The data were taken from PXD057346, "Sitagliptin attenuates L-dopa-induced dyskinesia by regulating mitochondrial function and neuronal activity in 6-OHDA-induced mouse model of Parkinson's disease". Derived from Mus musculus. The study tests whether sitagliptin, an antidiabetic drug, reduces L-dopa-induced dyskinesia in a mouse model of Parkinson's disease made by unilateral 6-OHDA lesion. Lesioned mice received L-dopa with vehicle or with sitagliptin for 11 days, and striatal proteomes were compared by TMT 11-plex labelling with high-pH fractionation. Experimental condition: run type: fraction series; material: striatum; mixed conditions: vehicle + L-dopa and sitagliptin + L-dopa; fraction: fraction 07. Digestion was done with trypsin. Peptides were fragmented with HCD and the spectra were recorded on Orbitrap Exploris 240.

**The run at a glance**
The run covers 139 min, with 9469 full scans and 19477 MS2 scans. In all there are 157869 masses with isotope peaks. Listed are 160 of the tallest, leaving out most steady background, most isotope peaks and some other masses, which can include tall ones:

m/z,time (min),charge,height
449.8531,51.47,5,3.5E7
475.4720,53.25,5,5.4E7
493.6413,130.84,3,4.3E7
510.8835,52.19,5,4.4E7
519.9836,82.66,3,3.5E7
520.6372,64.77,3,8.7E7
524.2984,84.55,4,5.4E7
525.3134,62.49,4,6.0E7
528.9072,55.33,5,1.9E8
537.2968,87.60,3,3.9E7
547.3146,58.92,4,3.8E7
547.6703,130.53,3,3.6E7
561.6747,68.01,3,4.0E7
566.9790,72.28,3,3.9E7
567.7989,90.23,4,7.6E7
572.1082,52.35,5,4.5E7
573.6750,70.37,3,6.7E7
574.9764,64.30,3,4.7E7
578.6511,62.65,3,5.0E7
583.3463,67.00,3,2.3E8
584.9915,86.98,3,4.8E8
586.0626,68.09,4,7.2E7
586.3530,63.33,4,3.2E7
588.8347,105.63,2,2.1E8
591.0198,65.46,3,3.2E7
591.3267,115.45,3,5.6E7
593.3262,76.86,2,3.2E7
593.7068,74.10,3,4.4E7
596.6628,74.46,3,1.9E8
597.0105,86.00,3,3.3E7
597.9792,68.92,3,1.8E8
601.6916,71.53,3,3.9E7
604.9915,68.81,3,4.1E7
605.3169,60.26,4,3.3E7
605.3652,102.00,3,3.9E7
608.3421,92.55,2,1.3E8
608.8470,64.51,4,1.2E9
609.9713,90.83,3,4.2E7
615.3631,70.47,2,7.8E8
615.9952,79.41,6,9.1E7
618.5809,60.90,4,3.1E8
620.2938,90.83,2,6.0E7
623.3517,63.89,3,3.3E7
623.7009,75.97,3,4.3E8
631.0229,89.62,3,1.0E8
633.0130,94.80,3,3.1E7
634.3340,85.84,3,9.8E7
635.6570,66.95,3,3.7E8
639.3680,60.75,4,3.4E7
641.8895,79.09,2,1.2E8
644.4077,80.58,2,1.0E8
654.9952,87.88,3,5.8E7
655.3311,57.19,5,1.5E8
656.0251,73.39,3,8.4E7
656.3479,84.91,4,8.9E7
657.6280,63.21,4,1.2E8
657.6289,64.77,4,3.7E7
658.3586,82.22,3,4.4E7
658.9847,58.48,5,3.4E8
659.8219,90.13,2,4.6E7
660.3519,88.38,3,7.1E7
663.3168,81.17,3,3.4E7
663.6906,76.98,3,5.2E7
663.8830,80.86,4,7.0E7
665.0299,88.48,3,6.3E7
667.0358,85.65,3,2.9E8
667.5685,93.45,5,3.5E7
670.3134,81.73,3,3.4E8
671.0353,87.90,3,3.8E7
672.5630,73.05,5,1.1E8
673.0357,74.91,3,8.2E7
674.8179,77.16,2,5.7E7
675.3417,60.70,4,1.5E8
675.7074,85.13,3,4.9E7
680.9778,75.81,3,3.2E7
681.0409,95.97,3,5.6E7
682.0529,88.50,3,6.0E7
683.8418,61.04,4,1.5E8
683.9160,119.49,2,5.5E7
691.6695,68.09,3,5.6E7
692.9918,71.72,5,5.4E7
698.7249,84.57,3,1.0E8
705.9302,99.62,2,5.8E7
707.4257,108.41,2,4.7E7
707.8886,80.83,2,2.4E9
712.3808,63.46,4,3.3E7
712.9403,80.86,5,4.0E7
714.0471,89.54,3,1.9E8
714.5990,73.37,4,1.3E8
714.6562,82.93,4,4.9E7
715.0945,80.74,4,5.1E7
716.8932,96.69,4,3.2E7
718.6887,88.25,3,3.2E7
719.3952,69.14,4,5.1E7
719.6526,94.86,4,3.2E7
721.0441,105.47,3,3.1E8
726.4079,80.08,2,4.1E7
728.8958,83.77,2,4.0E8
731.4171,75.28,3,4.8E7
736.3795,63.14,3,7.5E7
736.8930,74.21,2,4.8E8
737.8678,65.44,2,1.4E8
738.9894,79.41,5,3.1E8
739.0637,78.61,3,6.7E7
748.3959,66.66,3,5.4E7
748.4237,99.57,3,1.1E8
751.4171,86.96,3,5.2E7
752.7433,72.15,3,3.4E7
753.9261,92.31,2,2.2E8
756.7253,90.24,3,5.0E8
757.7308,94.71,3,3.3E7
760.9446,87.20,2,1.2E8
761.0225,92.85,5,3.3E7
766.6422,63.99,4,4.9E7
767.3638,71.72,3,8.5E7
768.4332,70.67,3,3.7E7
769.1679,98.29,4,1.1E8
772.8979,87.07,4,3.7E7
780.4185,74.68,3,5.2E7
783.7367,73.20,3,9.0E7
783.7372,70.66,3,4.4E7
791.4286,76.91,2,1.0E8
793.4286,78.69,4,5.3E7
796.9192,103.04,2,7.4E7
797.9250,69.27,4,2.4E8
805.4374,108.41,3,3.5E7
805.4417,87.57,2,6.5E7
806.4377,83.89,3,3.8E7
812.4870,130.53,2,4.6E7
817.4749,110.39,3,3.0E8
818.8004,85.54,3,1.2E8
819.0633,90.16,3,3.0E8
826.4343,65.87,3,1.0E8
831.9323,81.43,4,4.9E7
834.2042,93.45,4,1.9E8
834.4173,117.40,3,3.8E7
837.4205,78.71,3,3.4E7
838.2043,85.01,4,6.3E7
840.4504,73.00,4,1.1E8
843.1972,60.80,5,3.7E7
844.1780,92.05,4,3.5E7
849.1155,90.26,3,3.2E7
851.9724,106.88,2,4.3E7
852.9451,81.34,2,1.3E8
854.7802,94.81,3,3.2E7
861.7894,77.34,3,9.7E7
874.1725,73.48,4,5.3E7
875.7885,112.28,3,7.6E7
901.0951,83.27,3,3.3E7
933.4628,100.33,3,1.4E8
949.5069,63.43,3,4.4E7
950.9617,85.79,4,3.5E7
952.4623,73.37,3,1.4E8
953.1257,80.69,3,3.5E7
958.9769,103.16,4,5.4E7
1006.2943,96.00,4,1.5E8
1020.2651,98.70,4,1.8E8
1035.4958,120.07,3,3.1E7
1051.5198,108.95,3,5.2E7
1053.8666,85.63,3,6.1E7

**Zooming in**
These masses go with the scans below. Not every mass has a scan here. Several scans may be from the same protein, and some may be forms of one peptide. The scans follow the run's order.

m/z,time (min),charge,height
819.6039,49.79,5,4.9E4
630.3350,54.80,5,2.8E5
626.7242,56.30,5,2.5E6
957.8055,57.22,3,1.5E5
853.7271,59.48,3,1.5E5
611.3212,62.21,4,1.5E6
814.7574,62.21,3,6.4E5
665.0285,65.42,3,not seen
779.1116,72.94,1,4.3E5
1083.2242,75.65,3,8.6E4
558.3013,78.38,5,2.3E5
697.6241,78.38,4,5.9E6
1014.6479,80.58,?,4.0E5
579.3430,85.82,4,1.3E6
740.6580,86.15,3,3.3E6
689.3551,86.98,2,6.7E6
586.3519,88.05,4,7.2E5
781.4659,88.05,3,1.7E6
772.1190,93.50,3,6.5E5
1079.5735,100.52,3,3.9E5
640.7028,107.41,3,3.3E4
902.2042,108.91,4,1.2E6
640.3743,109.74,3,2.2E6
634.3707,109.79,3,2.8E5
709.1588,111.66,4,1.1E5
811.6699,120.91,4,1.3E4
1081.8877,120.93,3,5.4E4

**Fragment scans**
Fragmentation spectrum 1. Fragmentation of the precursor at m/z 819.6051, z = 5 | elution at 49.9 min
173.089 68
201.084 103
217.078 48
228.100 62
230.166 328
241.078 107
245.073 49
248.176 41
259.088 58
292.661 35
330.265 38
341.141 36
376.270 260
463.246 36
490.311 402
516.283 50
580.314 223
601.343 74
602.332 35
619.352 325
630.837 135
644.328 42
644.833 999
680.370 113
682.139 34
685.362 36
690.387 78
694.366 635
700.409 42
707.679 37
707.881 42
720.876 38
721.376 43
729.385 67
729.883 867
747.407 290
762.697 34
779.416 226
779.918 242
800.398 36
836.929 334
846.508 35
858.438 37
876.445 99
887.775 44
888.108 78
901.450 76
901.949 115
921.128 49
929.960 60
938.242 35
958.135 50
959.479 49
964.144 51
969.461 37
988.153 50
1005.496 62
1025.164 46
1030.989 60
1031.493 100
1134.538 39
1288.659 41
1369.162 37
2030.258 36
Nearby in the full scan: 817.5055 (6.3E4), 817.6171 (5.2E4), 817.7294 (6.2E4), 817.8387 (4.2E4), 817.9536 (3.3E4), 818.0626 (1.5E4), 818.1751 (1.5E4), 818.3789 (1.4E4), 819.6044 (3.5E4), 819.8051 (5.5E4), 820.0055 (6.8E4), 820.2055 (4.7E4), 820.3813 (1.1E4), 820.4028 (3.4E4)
Hits:
1. (+229.16)-K(+229.16)EEGEQEVAVDEGSDENK(+229.16)VEAEEEGAENK(+229.16) [high]
Peaks accounted for: 173.089 = int(EA-28) | 201.084 = int(EA) | 217.078 = int(DE-28) | 230.166 = tag ion | 241.078 = int(EE-18) | 245.073 = int(DE) | 259.088 = int(EE) | 376.270 = y1 | 490.311 = y2 | 516.283 = b5^2 | 580.314 = b6^2 | 601.343 = y3-18 | 602.332 = y3-17 | 619.352 = y3 | 644.833 = b7^2 | 685.362 = b8-18^2 | 690.387 = y4 | 694.366 = b8^2 | 700.409 = int(ENK(+229.16)V) | 720.876 = b9-18^2 | 721.376 = b9-17^2 | 729.883 = b9^2 | 747.407 = y5 | 779.416 = b10^2 | 779.918 = b10^2 13C | 836.929 = b11^2 | 858.438 = y6-18 | 876.445 = y6 | 887.775 = b18^3 | 888.108 = b18^3 13C | 901.450 = b12^2 | 901.949 = b12^2 13C | 929.960 = b13^2 | 1005.496 = y7 | 1030.989 = b15^2 | 1031.493 = b15^2 13C | 1134.538 = y8 | 1288.659 = b7

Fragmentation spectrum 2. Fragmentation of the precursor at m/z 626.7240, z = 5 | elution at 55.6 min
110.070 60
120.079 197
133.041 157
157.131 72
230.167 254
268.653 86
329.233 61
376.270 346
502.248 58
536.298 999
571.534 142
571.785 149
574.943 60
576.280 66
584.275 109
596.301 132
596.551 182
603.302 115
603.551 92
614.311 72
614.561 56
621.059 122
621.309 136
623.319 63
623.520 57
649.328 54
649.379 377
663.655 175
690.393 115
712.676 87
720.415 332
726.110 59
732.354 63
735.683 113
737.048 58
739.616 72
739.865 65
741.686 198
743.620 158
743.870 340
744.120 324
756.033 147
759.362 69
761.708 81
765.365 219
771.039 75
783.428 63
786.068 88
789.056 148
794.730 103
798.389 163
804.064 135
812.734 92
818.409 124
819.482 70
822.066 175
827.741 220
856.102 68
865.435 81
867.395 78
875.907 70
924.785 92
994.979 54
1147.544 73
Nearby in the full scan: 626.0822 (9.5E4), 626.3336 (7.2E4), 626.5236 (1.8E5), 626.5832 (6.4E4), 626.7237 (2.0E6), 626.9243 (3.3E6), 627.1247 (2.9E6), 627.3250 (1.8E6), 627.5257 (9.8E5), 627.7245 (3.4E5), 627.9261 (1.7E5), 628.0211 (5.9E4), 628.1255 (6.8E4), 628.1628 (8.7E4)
Hits:
1. (+42.01)-MDLTK(+229.16)M(+15.99)GMIQLQNPSHPTGLLC(+57.02)K(+229.16) [very low]
2. (+42.01)-M(+15.99)DLTK(+229.16)MGMIQLQNPSHPTGLLC(+57.02)K(+229.16) [very low]
3. (+42.01)-MDLTK(+229.16)MGM(+15.99)IQLQNPSHPTGLLC(+57.02)K(+229.16) [very low]
Too few site-determining ions to place the modification firmly.
Peaks accounted for, taking the likeliest candidate: 110.070 = Imm-H | 133.041 = Imm-C(cam) | 230.167 = tag ion | 268.653 = y2^2 | 376.270 = y1 | 536.298 = y2 | 623.319 = prec-17^5 | 623.520 = prec-17^5 13C | 649.379 = y3 | 771.039 = b18^3 | 819.482 = y5 | 827.741 = b20^3 | 865.435 = b21^3 | 1147.544 = b18-17^2

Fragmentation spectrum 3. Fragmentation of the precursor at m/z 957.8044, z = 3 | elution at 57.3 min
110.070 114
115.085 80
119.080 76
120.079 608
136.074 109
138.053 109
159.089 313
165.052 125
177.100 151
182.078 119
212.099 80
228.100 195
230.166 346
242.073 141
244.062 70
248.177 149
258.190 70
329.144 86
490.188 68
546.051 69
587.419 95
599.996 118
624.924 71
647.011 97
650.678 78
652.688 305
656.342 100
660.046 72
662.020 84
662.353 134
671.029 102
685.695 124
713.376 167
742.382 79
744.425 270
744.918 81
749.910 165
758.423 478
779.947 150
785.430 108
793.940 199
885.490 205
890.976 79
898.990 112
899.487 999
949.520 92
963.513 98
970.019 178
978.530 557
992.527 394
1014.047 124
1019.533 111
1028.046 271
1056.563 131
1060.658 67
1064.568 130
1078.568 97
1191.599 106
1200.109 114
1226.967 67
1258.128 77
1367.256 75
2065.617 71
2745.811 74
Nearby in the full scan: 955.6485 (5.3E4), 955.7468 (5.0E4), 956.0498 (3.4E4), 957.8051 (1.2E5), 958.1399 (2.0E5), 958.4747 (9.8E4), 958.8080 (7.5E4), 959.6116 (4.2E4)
Hits:
1. (+229.16)-K(+229.16)LNQNSRSEAPNWATQDSGFY [high]
Peaks accounted for: 120.079 = Imm-F | 136.074 = Imm-Y | 159.089 = Imm-W | 182.078 = y1 | 212.099 = int(PN) | 230.166 = tag ion | 329.144 = y2 | 587.419 = b1 | 749.910 = b9-17^2 | 758.423 = b9^2 | 785.430 = b10-17^2 | 793.940 = b10^2 | 890.976 = b12-17^2 | 899.487 = b12^2 | 992.527 = b13^2 | 1019.533 = b14-17^2 | 1028.046 = b14^2 | 1078.568 = b15^2 | 1191.599 = b17-17^2 | 1200.109 = b17^2

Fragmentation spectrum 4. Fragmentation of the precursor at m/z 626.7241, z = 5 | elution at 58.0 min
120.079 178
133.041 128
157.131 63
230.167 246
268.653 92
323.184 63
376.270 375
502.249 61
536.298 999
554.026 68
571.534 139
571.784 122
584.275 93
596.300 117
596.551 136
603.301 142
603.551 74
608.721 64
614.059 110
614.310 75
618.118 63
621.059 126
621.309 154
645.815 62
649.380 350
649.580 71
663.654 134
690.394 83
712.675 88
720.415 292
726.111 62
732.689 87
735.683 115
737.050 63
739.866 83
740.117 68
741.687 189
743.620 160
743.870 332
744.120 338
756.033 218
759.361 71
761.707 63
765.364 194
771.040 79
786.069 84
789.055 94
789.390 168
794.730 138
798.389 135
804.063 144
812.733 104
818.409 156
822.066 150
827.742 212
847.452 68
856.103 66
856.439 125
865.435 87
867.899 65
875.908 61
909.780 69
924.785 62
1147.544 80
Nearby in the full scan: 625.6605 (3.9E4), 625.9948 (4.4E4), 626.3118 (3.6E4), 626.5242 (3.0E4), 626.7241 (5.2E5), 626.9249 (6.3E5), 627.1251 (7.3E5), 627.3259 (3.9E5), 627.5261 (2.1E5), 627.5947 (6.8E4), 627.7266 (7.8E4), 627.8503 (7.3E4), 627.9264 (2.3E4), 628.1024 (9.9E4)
Hits:
1. (+42.01)-MDLTK(+229.16)M(+15.99)GMIQLQNPSHPTGLLC(+57.02)K(+229.16) [very low]
2. (+42.01)-M(+15.99)DLTK(+229.16)MGMIQLQNPSHPTGLLC(+57.02)K(+229.16) [very low]
3. (+42.01)-MDLTK(+229.16)MGM(+15.99)IQLQNPSHPTGLLC(+57.02)K(+229.16) [very low]
Too few site-determining ions to place the modification firmly.
Peaks accounted for, taking the likeliest candidate: 133.041 = Imm-C(cam) | 230.167 = tag ion | 268.653 = y2^2 | 376.270 = y1 | 536.298 = y2 | 645.815 = b9-18^2 | 649.380 = y3 | 771.040 = b18^3 | 827.742 = b20^3 | 847.452 = y13^2 | 865.435 = b21^3 | 1147.544 = b18-17^2

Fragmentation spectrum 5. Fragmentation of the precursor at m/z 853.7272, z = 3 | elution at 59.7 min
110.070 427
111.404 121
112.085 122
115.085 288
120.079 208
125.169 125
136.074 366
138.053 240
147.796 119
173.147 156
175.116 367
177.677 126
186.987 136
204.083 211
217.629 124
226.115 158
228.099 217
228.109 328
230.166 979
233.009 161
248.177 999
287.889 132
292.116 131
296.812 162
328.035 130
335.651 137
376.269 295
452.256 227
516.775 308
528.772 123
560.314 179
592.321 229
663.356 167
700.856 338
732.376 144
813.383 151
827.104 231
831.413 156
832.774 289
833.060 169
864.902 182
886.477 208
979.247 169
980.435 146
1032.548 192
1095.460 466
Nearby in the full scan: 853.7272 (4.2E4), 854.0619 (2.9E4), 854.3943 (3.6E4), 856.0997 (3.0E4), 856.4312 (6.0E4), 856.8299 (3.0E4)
Hits:
1. (+229.16)-FTNASDDDVAM(+15.99)DEPSLQFRR [fairly high]
Peaks accounted for: 112.085 = Imm-R-17 | 120.079 = Imm-F | 175.116 = y1 | 230.166 = tag ion | 452.256 = y7^2 | 516.775 = y8^2 | 592.321 = b3 | 663.356 = b4 | 732.376 = b5-18 | 886.477 = y7-17 | 980.435 = b7 | 1032.548 = y8 | 1095.460 = b8

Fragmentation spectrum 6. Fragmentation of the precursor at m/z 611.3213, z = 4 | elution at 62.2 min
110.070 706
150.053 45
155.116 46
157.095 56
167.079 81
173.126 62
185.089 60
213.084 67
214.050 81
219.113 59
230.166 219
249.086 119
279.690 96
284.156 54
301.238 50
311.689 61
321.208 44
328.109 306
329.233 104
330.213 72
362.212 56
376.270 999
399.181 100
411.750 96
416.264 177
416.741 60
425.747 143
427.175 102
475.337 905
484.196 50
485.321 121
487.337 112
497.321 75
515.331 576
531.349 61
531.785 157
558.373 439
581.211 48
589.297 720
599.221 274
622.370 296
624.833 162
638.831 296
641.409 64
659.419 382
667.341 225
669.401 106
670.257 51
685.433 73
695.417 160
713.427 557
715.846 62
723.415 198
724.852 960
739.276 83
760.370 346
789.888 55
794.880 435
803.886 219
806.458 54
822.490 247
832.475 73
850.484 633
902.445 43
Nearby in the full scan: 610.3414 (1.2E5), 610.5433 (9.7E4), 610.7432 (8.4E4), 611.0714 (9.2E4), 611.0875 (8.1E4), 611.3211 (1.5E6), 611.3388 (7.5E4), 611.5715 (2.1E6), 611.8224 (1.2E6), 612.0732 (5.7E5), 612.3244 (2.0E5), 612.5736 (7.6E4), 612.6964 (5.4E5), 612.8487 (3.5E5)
Hits:
1. (+229.16)-VSVPTHPDDVGDASLTM(+15.99)VK(+229.16) [high]
Peaks accounted for: 110.070 = Imm-H | 157.095 = int(VG) | 185.089 = int(PD-28) | 213.084 = int(PD) | 230.166 = tag ion | 249.086 = int(TM(+15.99)) | 279.690 = y3-64^2 | 284.156 = int(SVP) | 301.238 = a1 | 311.689 = y3^2 | 328.109 = int(PDD) | 329.233 = b1 | 330.213 = y4-64^2 | 362.212 = y4^2 | 376.270 = y1 | 416.264 = b2 | 416.741 = b6-18^2 | 425.747 = b6^2 | 427.175 = int(PDDV) | 475.337 = y2 | 484.196 = int(PDDVG) | 487.337 = a3 | 497.321 = b3-18 | 515.331 = b3 | 531.785 = b8^2 | 558.373 = y3-64 | 589.297 = b9^2 | 599.221 = int(PDDVGD) | 622.370 = y3 | 624.833 = y10-17^2 | 638.831 = b10^2 | 659.419 = y4-64 | 667.341 = b11^2 | 685.433 = a5 | 695.417 = b5-18 | 713.427 = b5 | 715.846 = b12-18^2 | 723.415 = y4 | 724.852 = b12^2 | 760.370 = b13^2 | 794.880 = b14-18^2 | 803.886 = b14^2 | 822.490 = a6 | 832.475 = b6-18 | 850.484 = b6

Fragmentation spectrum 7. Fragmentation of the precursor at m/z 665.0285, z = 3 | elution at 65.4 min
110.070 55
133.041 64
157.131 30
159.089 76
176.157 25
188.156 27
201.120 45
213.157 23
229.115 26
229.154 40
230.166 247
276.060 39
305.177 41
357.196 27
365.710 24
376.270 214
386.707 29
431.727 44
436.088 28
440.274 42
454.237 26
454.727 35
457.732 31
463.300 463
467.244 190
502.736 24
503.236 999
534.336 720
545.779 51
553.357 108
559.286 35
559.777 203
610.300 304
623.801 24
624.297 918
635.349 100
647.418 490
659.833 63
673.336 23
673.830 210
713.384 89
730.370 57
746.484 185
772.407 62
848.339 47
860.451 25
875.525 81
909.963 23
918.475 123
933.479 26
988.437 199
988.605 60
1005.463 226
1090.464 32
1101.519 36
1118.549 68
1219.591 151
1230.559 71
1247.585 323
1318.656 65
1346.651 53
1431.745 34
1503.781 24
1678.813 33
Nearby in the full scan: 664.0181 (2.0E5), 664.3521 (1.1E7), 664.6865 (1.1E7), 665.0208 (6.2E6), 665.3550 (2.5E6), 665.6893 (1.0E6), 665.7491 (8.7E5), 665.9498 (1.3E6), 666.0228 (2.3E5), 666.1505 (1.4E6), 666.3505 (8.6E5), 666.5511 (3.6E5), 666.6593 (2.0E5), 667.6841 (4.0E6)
Hits:
1. (+229.16)-ARIC(+57.02)C(+57.02)DLEVLASK(+229.16) [high]
Peaks accounted for: 133.041 = Imm-C(cam) | 201.120 = int(DL-28) | 213.157 = int(VL) | 229.115 = int(DL) | 229.154 = b2^2 | 230.166 = tag ion | 276.060 = int(C(+57.02)D) | 357.196 = b4-17^2 | 365.710 = b4^2 | 376.270 = y1 | 436.088 = int(C(+57.02)C(+57.02)D) | 440.274 = b2-17 | 463.300 = y2 | 503.236 = b6^2 | 534.336 = y3 | 553.357 = b3-17 | 559.777 = b7^2 | 624.297 = b8^2 | 647.418 = y4 | 673.830 = b9^2 | 713.384 = b4-17 | 730.370 = b10^2 | 746.484 = y5 | 875.525 = y6 | 988.437 = b6-17 | 988.605 = y7 | 1005.463 = b6 | 1101.519 = b7-17 | 1118.549 = b7 | 1219.591 = a8 | 1230.559 = b8-17 | 1247.585 = b8 | 1318.656 = a9 | 1346.651 = b9

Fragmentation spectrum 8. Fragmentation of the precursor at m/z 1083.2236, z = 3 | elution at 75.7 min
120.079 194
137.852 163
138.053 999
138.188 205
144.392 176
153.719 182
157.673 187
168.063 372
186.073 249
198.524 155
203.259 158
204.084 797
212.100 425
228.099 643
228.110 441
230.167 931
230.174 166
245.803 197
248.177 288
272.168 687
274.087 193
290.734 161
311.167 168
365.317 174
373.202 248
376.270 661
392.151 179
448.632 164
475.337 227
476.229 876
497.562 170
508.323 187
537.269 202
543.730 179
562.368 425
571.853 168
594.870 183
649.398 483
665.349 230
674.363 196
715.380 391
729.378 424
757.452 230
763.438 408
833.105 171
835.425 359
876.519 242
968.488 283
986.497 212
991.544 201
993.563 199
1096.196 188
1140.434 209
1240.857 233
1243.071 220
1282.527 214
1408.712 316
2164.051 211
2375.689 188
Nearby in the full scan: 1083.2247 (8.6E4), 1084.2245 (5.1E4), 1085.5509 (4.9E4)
Hits:
1. (+229.16)-MN(+0.98)GRTVGIVGNQPNVASGC(+57.02)LDINSSVK(+229.16) isolated at M+1 [low]
2. (+229.16)-MN(+0.98)GRTVGIVGNQPN(+0.98)VASGC(+57.02)LDINSSVK(+229.16) [low]
Deamidation and a 13C precursor both add about 1 Da.
Peaks accounted for, taking the likeliest candidate: 230.167 = tag ion | 311.167 = int(PNV) | 376.270 = y1 | 475.337 = y2 | 476.229 = b2 | 562.368 = y3 | 649.398 = y4 | 665.349 = b11^2 | 729.378 = b12^2 | 763.438 = y5 | 876.519 = y6 | 991.544 = y7 | 1408.712 = y11

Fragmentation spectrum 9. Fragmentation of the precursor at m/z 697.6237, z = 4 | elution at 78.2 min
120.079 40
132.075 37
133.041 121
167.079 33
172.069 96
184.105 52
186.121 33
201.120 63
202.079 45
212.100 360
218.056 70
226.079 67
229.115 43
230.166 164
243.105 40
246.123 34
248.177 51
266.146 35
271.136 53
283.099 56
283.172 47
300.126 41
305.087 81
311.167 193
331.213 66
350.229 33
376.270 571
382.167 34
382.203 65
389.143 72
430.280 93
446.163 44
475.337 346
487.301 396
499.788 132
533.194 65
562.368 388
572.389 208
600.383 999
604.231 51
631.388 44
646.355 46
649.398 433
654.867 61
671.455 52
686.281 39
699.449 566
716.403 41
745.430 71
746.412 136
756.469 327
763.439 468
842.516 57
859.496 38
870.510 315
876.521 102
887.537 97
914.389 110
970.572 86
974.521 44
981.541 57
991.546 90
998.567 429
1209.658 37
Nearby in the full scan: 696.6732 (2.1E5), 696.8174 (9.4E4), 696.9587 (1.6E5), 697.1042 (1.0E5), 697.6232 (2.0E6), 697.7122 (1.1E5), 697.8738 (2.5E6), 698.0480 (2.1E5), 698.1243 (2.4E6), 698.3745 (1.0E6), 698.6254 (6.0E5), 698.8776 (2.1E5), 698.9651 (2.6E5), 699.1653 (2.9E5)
Hits:
1. (+229.16)-TVGIVGNQPNVASGC(+57.02)LDINSSVK(+229.16) [high]
Peaks accounted for: 133.041 = Imm-C(cam) | 172.069 = int(GN) | 184.105 = int(PN-28) | 201.120 = int(LD-28) | 202.079 = int(NS) | 212.100 = int(PN) | 218.056 = int(GC(+57.02)) | 229.115 = int(LD) | 230.166 = tag ion | 243.105 = int(NQ) | 271.136 = int(VGN) | 300.126 = int(GNQ) | 305.087 = int(SGC(+57.02)) | 311.167 = int(PNV) | 331.213 = b1 | 376.270 = y1 | 382.203 = int(PNVA) | 389.143 = int(C(+57.02)LD) | 430.280 = b2 | 446.163 = int(GC(+57.02)LD) | 475.337 = y2 | 487.301 = b3 | 562.368 = y3 | 572.389 = a4 | 600.383 = b4 | 631.388 = y4-18 | 649.398 = y4 | 671.455 = a5 | 699.449 = b5 | 745.430 = y5-18 | 746.412 = y5-17 | 756.469 = b6 | 763.439 = y5 | 842.516 = a7 | 859.496 = y6-17 | 870.510 = b7 | 876.521 = y6 | 970.572 = a8 | 974.521 = y7-17 | 981.541 = b8-17 | 991.546 = y7 | 998.567 = b8 | 1209.658 = b10

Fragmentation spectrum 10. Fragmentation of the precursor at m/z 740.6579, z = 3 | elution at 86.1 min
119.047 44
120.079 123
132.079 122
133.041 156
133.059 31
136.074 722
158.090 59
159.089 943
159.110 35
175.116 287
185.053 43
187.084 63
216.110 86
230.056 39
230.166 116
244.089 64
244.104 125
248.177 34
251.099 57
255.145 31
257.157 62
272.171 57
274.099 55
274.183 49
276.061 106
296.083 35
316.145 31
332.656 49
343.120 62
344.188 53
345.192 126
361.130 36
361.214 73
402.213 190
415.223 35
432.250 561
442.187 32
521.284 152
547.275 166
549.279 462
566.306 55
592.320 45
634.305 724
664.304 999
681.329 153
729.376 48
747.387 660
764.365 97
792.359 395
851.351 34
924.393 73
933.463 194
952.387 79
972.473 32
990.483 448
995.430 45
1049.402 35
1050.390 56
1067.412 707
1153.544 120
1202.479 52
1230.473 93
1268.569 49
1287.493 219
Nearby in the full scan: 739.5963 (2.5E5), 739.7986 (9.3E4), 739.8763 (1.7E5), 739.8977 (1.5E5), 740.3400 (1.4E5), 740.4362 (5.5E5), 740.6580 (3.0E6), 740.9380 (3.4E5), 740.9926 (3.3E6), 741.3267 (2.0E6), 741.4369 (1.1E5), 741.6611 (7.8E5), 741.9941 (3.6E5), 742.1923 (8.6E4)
Hits:
1. (+229.16)-N(+0.98)GFDQC(+57.02)DYGWLSDASVR [high]
Peaks accounted for: 120.079 = Imm-F | 133.041 = Imm-C(cam) | 136.074 = Imm-Y | 158.090 = y1-17 | 159.089 = Imm-W | 175.116 = y1 | 216.110 = int(GW-28) | 230.166 = tag ion | 244.089 = int(DQ) | 244.104 = int(GW) | 257.157 = y2-17 | 274.099 = int(SDA) | 274.183 = y2 | 276.061 = int(C(+57.02)D) | 316.145 = int(LSD) | 344.188 = y3-17 | 345.192 = b1 | 361.130 = int(SDAS) | 361.214 = y3 | 402.213 = b2 | 415.223 = y4-17 | 432.250 = y4 | 521.284 = a3 | 547.275 = y5 | 549.279 = b3 | 634.305 = y6 | 664.304 = b4 | 729.376 = y7-18 | 747.387 = y7 | 764.365 = a5 | 792.359 = b5 | 924.393 = a6 | 933.463 = y8 | 952.387 = b6 | 972.473 = y9-18 | 990.483 = y9 | 1049.402 = b7-18 | 1050.390 = b7-17 | 1067.412 = b7 | 1153.544 = y10 | 1202.479 = a8 | 1230.473 = b8 | 1268.569 = y11 | 1287.493 = b9

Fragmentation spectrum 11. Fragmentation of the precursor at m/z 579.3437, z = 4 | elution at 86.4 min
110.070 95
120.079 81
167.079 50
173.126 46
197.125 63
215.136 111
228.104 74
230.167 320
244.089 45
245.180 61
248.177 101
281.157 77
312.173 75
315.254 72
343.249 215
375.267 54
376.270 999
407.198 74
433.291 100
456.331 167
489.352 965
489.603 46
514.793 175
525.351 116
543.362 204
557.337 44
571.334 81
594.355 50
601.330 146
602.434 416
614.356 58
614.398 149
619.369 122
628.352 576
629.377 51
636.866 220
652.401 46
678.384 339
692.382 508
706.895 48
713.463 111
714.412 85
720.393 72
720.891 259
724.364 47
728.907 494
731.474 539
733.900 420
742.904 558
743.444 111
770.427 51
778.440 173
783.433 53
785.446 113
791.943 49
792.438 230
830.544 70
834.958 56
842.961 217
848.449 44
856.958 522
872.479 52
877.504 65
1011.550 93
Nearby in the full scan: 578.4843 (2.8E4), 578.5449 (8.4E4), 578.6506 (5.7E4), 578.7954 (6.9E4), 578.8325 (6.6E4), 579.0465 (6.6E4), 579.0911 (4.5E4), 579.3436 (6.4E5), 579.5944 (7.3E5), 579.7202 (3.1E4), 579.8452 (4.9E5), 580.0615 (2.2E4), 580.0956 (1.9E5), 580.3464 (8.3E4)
Hits:
1. (+229.16)-LLSAEERINQTVEILK(+229.16) [high]
Peaks accounted for: 230.167 = tag ion | 245.180 = y2^2 | 315.254 = a1 | 343.249 = b1 | 376.270 = y1 | 456.331 = b2 | 489.352 = y2 | 514.793 = b7^2 | 525.351 = b3-18 | 543.362 = b3 | 571.334 = b8^2 | 602.434 = y3 | 614.398 = b4 | 628.352 = b9^2 | 692.382 = b10^2 | 713.463 = y4-18 | 731.474 = y4 | 733.900 = b11-18^2 | 742.904 = b11^2 | 743.444 = b5 | 783.433 = b12-18^2 | 792.438 = b12^2 | 830.544 = y5 | 848.449 = b13-17^2 | 856.958 = b13^2 | 872.479 = b6 | 1011.550 = b7-17

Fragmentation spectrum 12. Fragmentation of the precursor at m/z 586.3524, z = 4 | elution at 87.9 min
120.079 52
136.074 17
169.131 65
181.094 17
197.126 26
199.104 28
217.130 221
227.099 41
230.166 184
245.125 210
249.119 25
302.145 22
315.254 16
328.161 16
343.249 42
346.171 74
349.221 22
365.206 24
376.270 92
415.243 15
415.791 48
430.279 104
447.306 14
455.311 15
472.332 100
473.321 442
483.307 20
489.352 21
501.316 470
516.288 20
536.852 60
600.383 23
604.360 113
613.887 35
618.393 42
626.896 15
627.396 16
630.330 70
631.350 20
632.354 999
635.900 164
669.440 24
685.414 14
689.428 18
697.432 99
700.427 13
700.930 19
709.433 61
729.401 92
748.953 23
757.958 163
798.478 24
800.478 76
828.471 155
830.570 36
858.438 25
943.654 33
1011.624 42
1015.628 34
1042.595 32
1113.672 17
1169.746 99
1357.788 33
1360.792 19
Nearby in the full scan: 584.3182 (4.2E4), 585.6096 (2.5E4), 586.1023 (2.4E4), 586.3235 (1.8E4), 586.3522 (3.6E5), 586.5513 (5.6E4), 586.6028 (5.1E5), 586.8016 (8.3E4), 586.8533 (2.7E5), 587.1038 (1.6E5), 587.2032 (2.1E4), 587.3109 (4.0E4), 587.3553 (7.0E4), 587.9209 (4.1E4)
Hits:
1. (+229.16)-LSAMPVPFTPELK(+229.16)PK(+229.16) [high]
Peaks accounted for: 120.079 = Imm-F | 169.131 = int(PV-28) | 181.094 = int(TP-18) | 197.126 = int(PV) | 199.104 = int(TP) | 217.130 = int(PF-28) | 227.099 = int(PE) | 230.166 = tag ion | 245.125 = int(PF) | 249.119 = int(FT) | 315.254 = a1 | 328.161 = int(PFT-18) | 343.249 = b1 | 346.171 = int(PFT) | 376.270 = y1 | 415.791 = y3^2 | 430.279 = b2 | 455.311 = y2-18 | 472.332 = y4^2 | 473.321 = y2 | 483.307 = b3-18 | 501.316 = b3 | 536.852 = y5^2 | 600.383 = int(ELK(+229.16)) | 604.360 = a4 | 626.896 = y7-18^2 | 627.396 = y7-18^2 13C | 632.354 = b4 | 635.900 = y7^2 | 697.432 = int(PELK(+229.16)) | 700.427 = y8-18^2 | 700.930 = y8-18^2 13C | 709.433 = y8^2 | 729.401 = b5 | 748.953 = y9-18^2 | 757.958 = y9^2 | 800.478 = a6 | 828.471 = b6 | 830.570 = y3 | 943.654 = y4 | 1169.746 = y6

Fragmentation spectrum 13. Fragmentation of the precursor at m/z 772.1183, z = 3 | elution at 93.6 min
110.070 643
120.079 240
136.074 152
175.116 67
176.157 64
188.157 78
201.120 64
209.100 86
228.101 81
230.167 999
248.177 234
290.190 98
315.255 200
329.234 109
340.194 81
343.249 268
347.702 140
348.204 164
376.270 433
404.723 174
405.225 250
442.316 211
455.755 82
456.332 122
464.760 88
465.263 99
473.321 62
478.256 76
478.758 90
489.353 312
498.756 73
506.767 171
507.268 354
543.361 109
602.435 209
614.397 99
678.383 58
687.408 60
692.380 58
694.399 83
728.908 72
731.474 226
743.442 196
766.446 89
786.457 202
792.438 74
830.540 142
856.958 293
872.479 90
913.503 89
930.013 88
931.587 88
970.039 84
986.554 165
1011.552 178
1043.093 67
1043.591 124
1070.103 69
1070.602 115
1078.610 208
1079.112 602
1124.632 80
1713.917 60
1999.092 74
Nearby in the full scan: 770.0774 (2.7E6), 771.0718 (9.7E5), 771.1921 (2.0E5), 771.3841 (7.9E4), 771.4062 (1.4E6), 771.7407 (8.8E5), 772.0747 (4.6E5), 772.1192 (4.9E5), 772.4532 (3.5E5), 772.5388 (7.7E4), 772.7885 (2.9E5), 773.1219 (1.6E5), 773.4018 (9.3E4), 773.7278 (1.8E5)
Same neutral mass as scan 11, in a different charge state, but 7 min later. The peaks in common include scan 11's b10^2, b12^2, b13^2, y1, y2, y3, y4 and y5.
Hits:
1. (+229.16)-LLSAEERINQTVEILK(+229.16) [high]
Peaks accounted for: 230.167 = tag ion | 315.255 = a1 | 343.249 = b1 | 376.270 = y1 | 456.332 = b2 | 489.353 = y2 | 543.361 = b3 | 602.435 = y3 | 614.397 = b4 | 692.380 = b10^2 | 731.474 = y4 | 743.442 = b5 | 766.446 = prec-17^3 | 786.457 = y11^2 | 792.438 = b12^2 | 830.540 = y5 | 856.958 = b13^2 | 872.479 = b6 | 913.503 = b14^2 | 930.013 = y14^2 | 931.587 = y6 | 970.039 = b15^2 | 986.554 = y15^2 | 1011.552 = b7-17 | 1124.632 = b8-17

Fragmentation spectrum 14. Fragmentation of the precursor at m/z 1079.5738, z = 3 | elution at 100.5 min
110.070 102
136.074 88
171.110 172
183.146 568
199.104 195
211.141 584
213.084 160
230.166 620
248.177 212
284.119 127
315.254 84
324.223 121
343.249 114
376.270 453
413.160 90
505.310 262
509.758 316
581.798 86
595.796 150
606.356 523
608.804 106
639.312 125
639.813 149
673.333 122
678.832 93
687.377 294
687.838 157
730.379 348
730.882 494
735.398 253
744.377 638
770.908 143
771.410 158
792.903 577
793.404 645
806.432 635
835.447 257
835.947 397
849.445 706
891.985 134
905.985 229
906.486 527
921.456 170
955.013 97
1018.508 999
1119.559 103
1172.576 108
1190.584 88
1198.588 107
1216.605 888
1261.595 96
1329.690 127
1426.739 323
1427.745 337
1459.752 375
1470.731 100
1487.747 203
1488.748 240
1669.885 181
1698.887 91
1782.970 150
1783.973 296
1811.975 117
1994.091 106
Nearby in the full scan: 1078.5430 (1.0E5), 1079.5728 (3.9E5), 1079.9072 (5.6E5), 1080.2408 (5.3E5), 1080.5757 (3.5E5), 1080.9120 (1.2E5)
Hits:
1. (+229.16)-LTQDSRMESPIPILPLPTPDAETEK(+229.16) [high]
Peaks accounted for: 171.110 = int(PT-28) | 183.146 = int(PI-28) | 199.104 = int(PT) | 211.141 = int(PI) | 213.084 = int(PD) | 230.166 = tag ion | 284.119 = int(PDA) | 315.254 = a1 | 324.223 = int(IPI) | 343.249 = b1 | 376.270 = y1 | 413.160 = int(PDAE) | 505.310 = y2 | 509.758 = y7^2 | 595.796 = b8^2 | 606.356 = y3 | 608.804 = y9^2 | 639.312 = b9^2 | 639.813 = b9^2 13C | 678.832 = b10-18^2 | 687.377 = b4 | 687.838 = b10^2 | 735.398 = y4 | 744.377 = b11^2 | 792.903 = b12^2 | 793.404 = b12^2 13C | 806.432 = y5 | 849.445 = b13^2 | 905.985 = b14^2 | 921.456 = y6 | 1018.508 = y7 | 1119.559 = y8 | 1172.576 = b8-18 | 1190.584 = b8 | 1198.588 = y9-18 | 1216.605 = y9 | 1329.690 = y10 | 1426.739 = y11 | 1427.745 = y11 13C | 1459.752 = a11 | 1470.731 = b11-17 | 1487.747 = b11 | 1488.748 = b11 13C

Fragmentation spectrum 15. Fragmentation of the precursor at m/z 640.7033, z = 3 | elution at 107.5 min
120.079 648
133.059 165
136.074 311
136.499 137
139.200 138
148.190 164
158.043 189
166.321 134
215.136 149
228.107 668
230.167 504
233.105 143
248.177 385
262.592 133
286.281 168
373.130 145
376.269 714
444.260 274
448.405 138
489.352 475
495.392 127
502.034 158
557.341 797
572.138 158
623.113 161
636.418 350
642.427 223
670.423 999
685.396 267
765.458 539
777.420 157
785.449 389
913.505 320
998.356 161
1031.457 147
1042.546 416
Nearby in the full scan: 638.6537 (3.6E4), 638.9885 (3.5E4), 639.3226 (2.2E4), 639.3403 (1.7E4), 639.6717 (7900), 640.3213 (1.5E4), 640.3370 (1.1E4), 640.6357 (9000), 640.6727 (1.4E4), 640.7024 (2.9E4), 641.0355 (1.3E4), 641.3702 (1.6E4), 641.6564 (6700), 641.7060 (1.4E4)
Hits:
1. (+229.16)-VDLLN(+0.98)QEIEFLK(+229.16) [fairly high]
Peaks accounted for: 120.079 = Imm-F | 230.167 = tag ion | 373.130 = int(N(+0.98)QE) | 376.269 = y1 | 444.260 = b2 | 489.352 = y2 | 557.341 = b3 | 636.418 = y3 | 642.427 = a4 | 670.423 = b4 | 765.458 = y4 | 785.449 = b5 | 913.505 = b6 | 1042.546 = b7

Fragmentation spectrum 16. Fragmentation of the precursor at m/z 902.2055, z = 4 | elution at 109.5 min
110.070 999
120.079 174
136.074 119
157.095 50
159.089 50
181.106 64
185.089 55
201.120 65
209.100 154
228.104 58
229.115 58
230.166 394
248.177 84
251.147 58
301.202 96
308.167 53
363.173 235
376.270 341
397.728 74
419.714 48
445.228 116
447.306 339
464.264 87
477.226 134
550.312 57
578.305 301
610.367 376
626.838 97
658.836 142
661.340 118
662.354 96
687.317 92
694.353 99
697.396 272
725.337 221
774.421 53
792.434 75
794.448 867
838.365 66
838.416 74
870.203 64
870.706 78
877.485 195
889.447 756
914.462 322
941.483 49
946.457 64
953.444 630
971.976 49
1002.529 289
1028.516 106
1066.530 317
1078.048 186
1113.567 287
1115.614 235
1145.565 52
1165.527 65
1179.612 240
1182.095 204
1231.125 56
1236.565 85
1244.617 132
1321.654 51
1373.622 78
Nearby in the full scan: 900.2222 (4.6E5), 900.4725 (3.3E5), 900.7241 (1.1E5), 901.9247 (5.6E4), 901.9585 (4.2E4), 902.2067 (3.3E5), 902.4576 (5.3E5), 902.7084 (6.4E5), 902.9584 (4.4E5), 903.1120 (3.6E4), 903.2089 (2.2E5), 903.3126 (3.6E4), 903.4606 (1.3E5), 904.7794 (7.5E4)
Hits:
1. (+229.16)-AYNM(+15.99)LDIIHAVIDEREFFEIM(+15.99)PSYAK(+229.16) [high]
Peaks accounted for: 110.070 = Imm-H | 120.079 = Imm-F | 136.074 = Imm-Y | 157.095 = int(PS-28) | 181.106 = int(HA-28) | 185.089 = int(PS) | 201.120 = int(LD-28) | 209.100 = int(HA) | 229.115 = int(LD) | 230.166 = tag ion | 251.147 = int(IH) | 301.202 = b1 | 308.167 = int(HAV) | 376.270 = y1 | 397.728 = y5^2 | 447.306 = y2 | 464.264 = b2 | 550.312 = a3 | 578.305 = b3 | 610.367 = y3 | 658.836 = b9^2 | 661.340 = b4-64 | 694.353 = b10^2 | 697.396 = y4 | 725.337 = b4 | 774.421 = b5-64 | 794.448 = y5 | 838.416 = b5 | 877.485 = y6-64 | 889.447 = b6-64 | 914.462 = y13-64^2 | 941.483 = y6 | 946.457 = y13^2 | 953.444 = b6 | 1002.529 = b7-64 | 1066.530 = b7 | 1113.567 = y17-64^2 | 1115.614 = b8-64 | 1145.565 = y17^2 | 1179.612 = b8

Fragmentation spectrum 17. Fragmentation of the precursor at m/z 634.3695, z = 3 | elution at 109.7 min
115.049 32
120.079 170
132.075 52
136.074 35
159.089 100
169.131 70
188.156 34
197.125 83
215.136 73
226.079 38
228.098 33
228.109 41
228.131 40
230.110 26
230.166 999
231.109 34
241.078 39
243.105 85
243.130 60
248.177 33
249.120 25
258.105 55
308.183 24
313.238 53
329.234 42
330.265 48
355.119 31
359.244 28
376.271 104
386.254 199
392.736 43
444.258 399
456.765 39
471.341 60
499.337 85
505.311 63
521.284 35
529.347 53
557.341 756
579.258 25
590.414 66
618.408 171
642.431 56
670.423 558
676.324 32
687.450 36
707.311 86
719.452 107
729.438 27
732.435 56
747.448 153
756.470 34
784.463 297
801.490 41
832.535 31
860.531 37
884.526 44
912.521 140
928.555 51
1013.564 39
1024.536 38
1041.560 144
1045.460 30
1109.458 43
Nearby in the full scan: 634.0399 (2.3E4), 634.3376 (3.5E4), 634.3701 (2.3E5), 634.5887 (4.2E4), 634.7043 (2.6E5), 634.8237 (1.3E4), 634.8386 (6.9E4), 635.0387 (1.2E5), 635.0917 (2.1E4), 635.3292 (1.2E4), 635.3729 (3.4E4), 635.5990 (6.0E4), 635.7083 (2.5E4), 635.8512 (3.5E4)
Hits: unidentified

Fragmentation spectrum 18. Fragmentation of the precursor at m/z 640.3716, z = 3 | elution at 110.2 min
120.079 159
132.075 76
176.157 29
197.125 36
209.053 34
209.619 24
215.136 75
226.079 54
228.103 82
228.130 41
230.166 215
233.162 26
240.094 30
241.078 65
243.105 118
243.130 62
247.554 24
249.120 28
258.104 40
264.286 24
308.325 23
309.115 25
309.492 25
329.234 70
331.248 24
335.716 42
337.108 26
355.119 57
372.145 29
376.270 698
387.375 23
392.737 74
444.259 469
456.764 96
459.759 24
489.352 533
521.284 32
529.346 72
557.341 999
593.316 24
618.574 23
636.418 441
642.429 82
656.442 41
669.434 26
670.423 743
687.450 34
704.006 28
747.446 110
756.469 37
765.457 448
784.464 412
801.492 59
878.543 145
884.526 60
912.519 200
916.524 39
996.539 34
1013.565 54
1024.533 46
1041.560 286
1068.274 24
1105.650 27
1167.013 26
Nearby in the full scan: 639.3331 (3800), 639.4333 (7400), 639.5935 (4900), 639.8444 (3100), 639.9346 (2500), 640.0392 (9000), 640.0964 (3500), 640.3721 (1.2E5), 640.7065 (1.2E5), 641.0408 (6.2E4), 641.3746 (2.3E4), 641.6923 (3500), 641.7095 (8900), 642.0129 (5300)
Compared with scan 15, this peptide measures about 1.00 Da lighter. Shared peaks include scan 15's b2, b3, b4, y1, y2, y3 and y4. Moved by the same mass: scan 15's b5 to 784.464, b6 to 912.519, b7 to 1041.560.
Hits:
1. (+229.16)-VDLLNQEIEFLK(+229.16) [high]
Peaks accounted for: 120.079 = Imm-F | 215.136 = int(EI-28) | 228.130 = int(LN) | 230.166 = tag ion | 240.094 = int(QE-18) | 243.105 = int(NQ) | 243.130 = int(EI) | 258.104 = int(QE) | 329.234 = b1 | 372.145 = int(NQE) | 376.270 = y1 | 444.259 = b2 | 489.352 = y2 | 529.346 = a3 | 557.341 = b3 | 636.418 = y3 | 642.429 = a4 | 670.423 = b4 | 747.446 = y4-18 | 756.469 = a5 | 765.457 = y4 | 784.464 = b5 | 878.543 = y5 | 884.526 = a6 | 912.519 = b6 | 1013.565 = a7 | 1024.533 = b7-17 | 1041.560 = b7

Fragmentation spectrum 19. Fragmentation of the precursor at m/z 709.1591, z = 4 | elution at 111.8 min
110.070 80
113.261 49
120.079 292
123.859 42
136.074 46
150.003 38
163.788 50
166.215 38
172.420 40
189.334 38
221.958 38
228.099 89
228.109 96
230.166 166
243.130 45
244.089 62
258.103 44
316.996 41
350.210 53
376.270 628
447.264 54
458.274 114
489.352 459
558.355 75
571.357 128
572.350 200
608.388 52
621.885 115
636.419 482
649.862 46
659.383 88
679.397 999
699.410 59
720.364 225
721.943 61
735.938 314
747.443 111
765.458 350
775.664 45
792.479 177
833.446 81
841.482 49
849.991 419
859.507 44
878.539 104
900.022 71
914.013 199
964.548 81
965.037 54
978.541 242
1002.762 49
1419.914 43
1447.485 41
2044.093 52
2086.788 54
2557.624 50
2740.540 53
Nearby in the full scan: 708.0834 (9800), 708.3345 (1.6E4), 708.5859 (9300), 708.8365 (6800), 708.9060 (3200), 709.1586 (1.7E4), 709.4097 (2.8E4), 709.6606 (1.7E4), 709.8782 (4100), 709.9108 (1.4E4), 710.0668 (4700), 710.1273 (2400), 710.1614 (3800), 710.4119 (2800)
Relative to scan 15, the neutral mass is about 913.52 Da heavier. Recurring here: scan 15's y1, y2, y3 and y4.
Hits:
1. (+229.16)-VELQSK(+229.16)VDLLN(+0.98)QEIEFLK(+229.16) [fairly high]
Peaks accounted for: 120.079 = Imm-F | 230.166 = tag ion | 243.130 = int(EL) | 244.089 = int(N(+0.98)Q) | 258.103 = int(QE) | 376.270 = y1 | 458.274 = b2 | 489.352 = y2 | 571.357 = b3 | 572.350 = b6^2 | 621.885 = b7^2 | 636.419 = y3 | 659.383 = int(SK(+229.16)VD) | 679.397 = b8^2 | 699.410 = b4 | 735.938 = b9^2 | 747.443 = y4-18 | 765.458 = y4 | 792.479 = b10^2 | 841.482 = b11-17^2 | 849.991 = b11^2 | 878.539 = y5 | 914.013 = b12^2 | 978.541 = b13^2

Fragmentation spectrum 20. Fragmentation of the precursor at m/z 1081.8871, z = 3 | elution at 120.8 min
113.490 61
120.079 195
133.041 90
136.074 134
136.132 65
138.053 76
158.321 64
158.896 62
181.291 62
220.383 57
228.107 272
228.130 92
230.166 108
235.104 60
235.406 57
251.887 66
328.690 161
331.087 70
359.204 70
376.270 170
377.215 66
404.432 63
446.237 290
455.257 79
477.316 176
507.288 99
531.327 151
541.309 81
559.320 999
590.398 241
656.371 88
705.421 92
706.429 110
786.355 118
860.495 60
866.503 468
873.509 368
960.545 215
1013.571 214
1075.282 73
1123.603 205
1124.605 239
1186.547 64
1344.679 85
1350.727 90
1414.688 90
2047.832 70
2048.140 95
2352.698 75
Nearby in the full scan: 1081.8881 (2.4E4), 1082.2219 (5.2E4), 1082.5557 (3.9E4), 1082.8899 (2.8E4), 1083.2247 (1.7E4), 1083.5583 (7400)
Hits:
1. (+229.16)-ESIPPLFSEDC(+57.02)LYLNIYSPADLTK(+229.16) [high]
Peaks accounted for: 120.079 = Imm-F | 133.041 = Imm-C(cam) | 136.074 = Imm-Y | 228.130 = int(LN) | 230.166 = tag ion | 235.104 = int(FS) | 359.204 = b1 | 376.270 = y1 | 446.237 = b2 | 455.257 = int(PPLF) | 477.316 = y2 | 531.327 = a3 | 541.309 = b3-18 | 559.320 = b3 | 590.398 = y3 | 656.371 = b4 | 705.421 = y4 | 866.503 = b6 | 873.509 = y6 | 960.545 = y7 | 1013.571 = b7 | 1123.603 = y8 | 1124.605 = y8 13C | 1344.679 = b10 | 1350.727 = y10

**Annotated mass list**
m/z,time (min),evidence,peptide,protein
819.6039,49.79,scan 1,(+229.16)-K(+229.16)EEGEQEVAVDEGSDENK(+229.16)VEAEEEGAENK(+229.16),Hmgn5
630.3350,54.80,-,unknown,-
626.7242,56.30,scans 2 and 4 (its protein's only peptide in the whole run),(+42.01)-MDLTK(+229.16)M(+15.99)GMIQLQNPSHPTGLLC(+57.02)K(+229.16) (only a guess),"Zbtb16, if the peptide is right (rests on one peptide)"
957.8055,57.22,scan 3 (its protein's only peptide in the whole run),(+229.16)-K(+229.16)LNQNSRSEAPNWATQDSGFY,Eif3e (rests on one peptide)
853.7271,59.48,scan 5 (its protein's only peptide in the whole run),(+229.16)-FTNASDDDVAM(+15.99)DEPSLQFRR,Frmd8 (rests on one peptide)
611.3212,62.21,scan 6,(+229.16)-VSVPTHPDDVGDASLTM(+15.99)VK(+229.16),Vcan
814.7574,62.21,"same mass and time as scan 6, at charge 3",(+229.16)-VSVPTHPDDVGDASLTM(+15.99)VK(+229.16),Vcan
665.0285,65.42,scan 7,(+229.16)-ARIC(+57.02)C(+57.02)DLEVLASK(+229.16),Pccb
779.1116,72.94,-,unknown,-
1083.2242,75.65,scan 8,(+229.16)-MN(+0.98)GRTVGIVGNQPNVASGC(+57.02)LDINSSVK(+229.16) isolated at M+1 (uncertain),Pccb
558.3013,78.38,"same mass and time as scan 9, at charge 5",(+229.16)-TVGIVGNQPNVASGC(+57.02)LDINSSVK(+229.16),Pccb
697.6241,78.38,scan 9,(+229.16)-TVGIVGNQPNVASGC(+57.02)LDINSSVK(+229.16),Pccb
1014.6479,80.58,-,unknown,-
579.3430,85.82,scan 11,(+229.16)-LLSAEERINQTVEILK(+229.16),Septin5
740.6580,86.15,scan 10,(+229.16)-N(+0.98)GFDQC(+57.02)DYGWLSDASVR,Vcan
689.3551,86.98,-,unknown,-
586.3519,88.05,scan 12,(+229.16)-LSAMPVPFTPELK(+229.16)PK(+229.16),Hmgn5
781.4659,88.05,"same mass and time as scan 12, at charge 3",(+229.16)-LSAMPVPFTPELK(+229.16)PK(+229.16),Hmgn5
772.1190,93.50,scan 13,(+229.16)-LLSAEERINQTVEILK(+229.16),Septin5
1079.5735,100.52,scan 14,(+229.16)-LTQDSRMESPIPILPLPTPDAETEK(+229.16),Septin5
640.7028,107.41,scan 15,(+229.16)-VDLLN(+0.98)QEIEFLK(+229.16),"KRT2 of Homo sapiens (or a close relative), a contaminant"
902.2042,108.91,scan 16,(+229.16)-AYNM(+15.99)LDIIHAVIDEREFFEIM(+15.99)PSYAK(+229.16),Pccb
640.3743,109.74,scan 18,(+229.16)-VDLLNQEIEFLK(+229.16),"KRT2 of Homo sapiens (or a close relative), a contaminant"
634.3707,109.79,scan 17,unknown,-
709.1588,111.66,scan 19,(+229.16)-VELQSK(+229.16)VDLLN(+0.98)QEIEFLK(+229.16),"KRT2 of Homo sapiens (or a close relative), a contaminant"
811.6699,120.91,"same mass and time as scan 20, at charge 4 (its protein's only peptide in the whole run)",(+229.16)-ESIPPLFSEDC(+57.02)LYLNIYSPADLTK(+229.16),Ces1b (rests on one peptide)
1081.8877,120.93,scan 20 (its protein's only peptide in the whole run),(+229.16)-ESIPPLFSEDC(+57.02)LYLNIYSPADLTK(+229.16),Ces1b (rests on one peptide)

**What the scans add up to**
- Scans 1 and 12: 2 peptides of High mobility group nucleosome-binding domain-containing protein 5 (Hmgn5, Q9JL35). These scans cover residues 21-35 and 363-391 of its 406 residues.
- Scans 6 and 10: 2 peptides of Versican core protein (Vcan, Q62059). These scans cover residues 101-119 and 289-305 of its 3357 residues.
- Scans 7, 8, 9 and 16: 4 peptides of Propionyl-CoA carboxylase beta chain, mitochondrial (Pccb, Q99MN9). These scans cover residues 315-340, 349-375 and 515-527 of its 541 residues.
- Scans 11, 13 and 14: 2 peptides of Septin-5 (Septin5, Q9Z2Q6). These scans cover residues 75-90 and 319-343 of its 369 residues.
- Scans 15, 18 and 19: 2 peptides of Keratin, type II cytoskeletal 2 epidermal (KRT2, P35908, Homo sapiens), a common contaminant. These scans cover residues 297-314 of its 639 residues.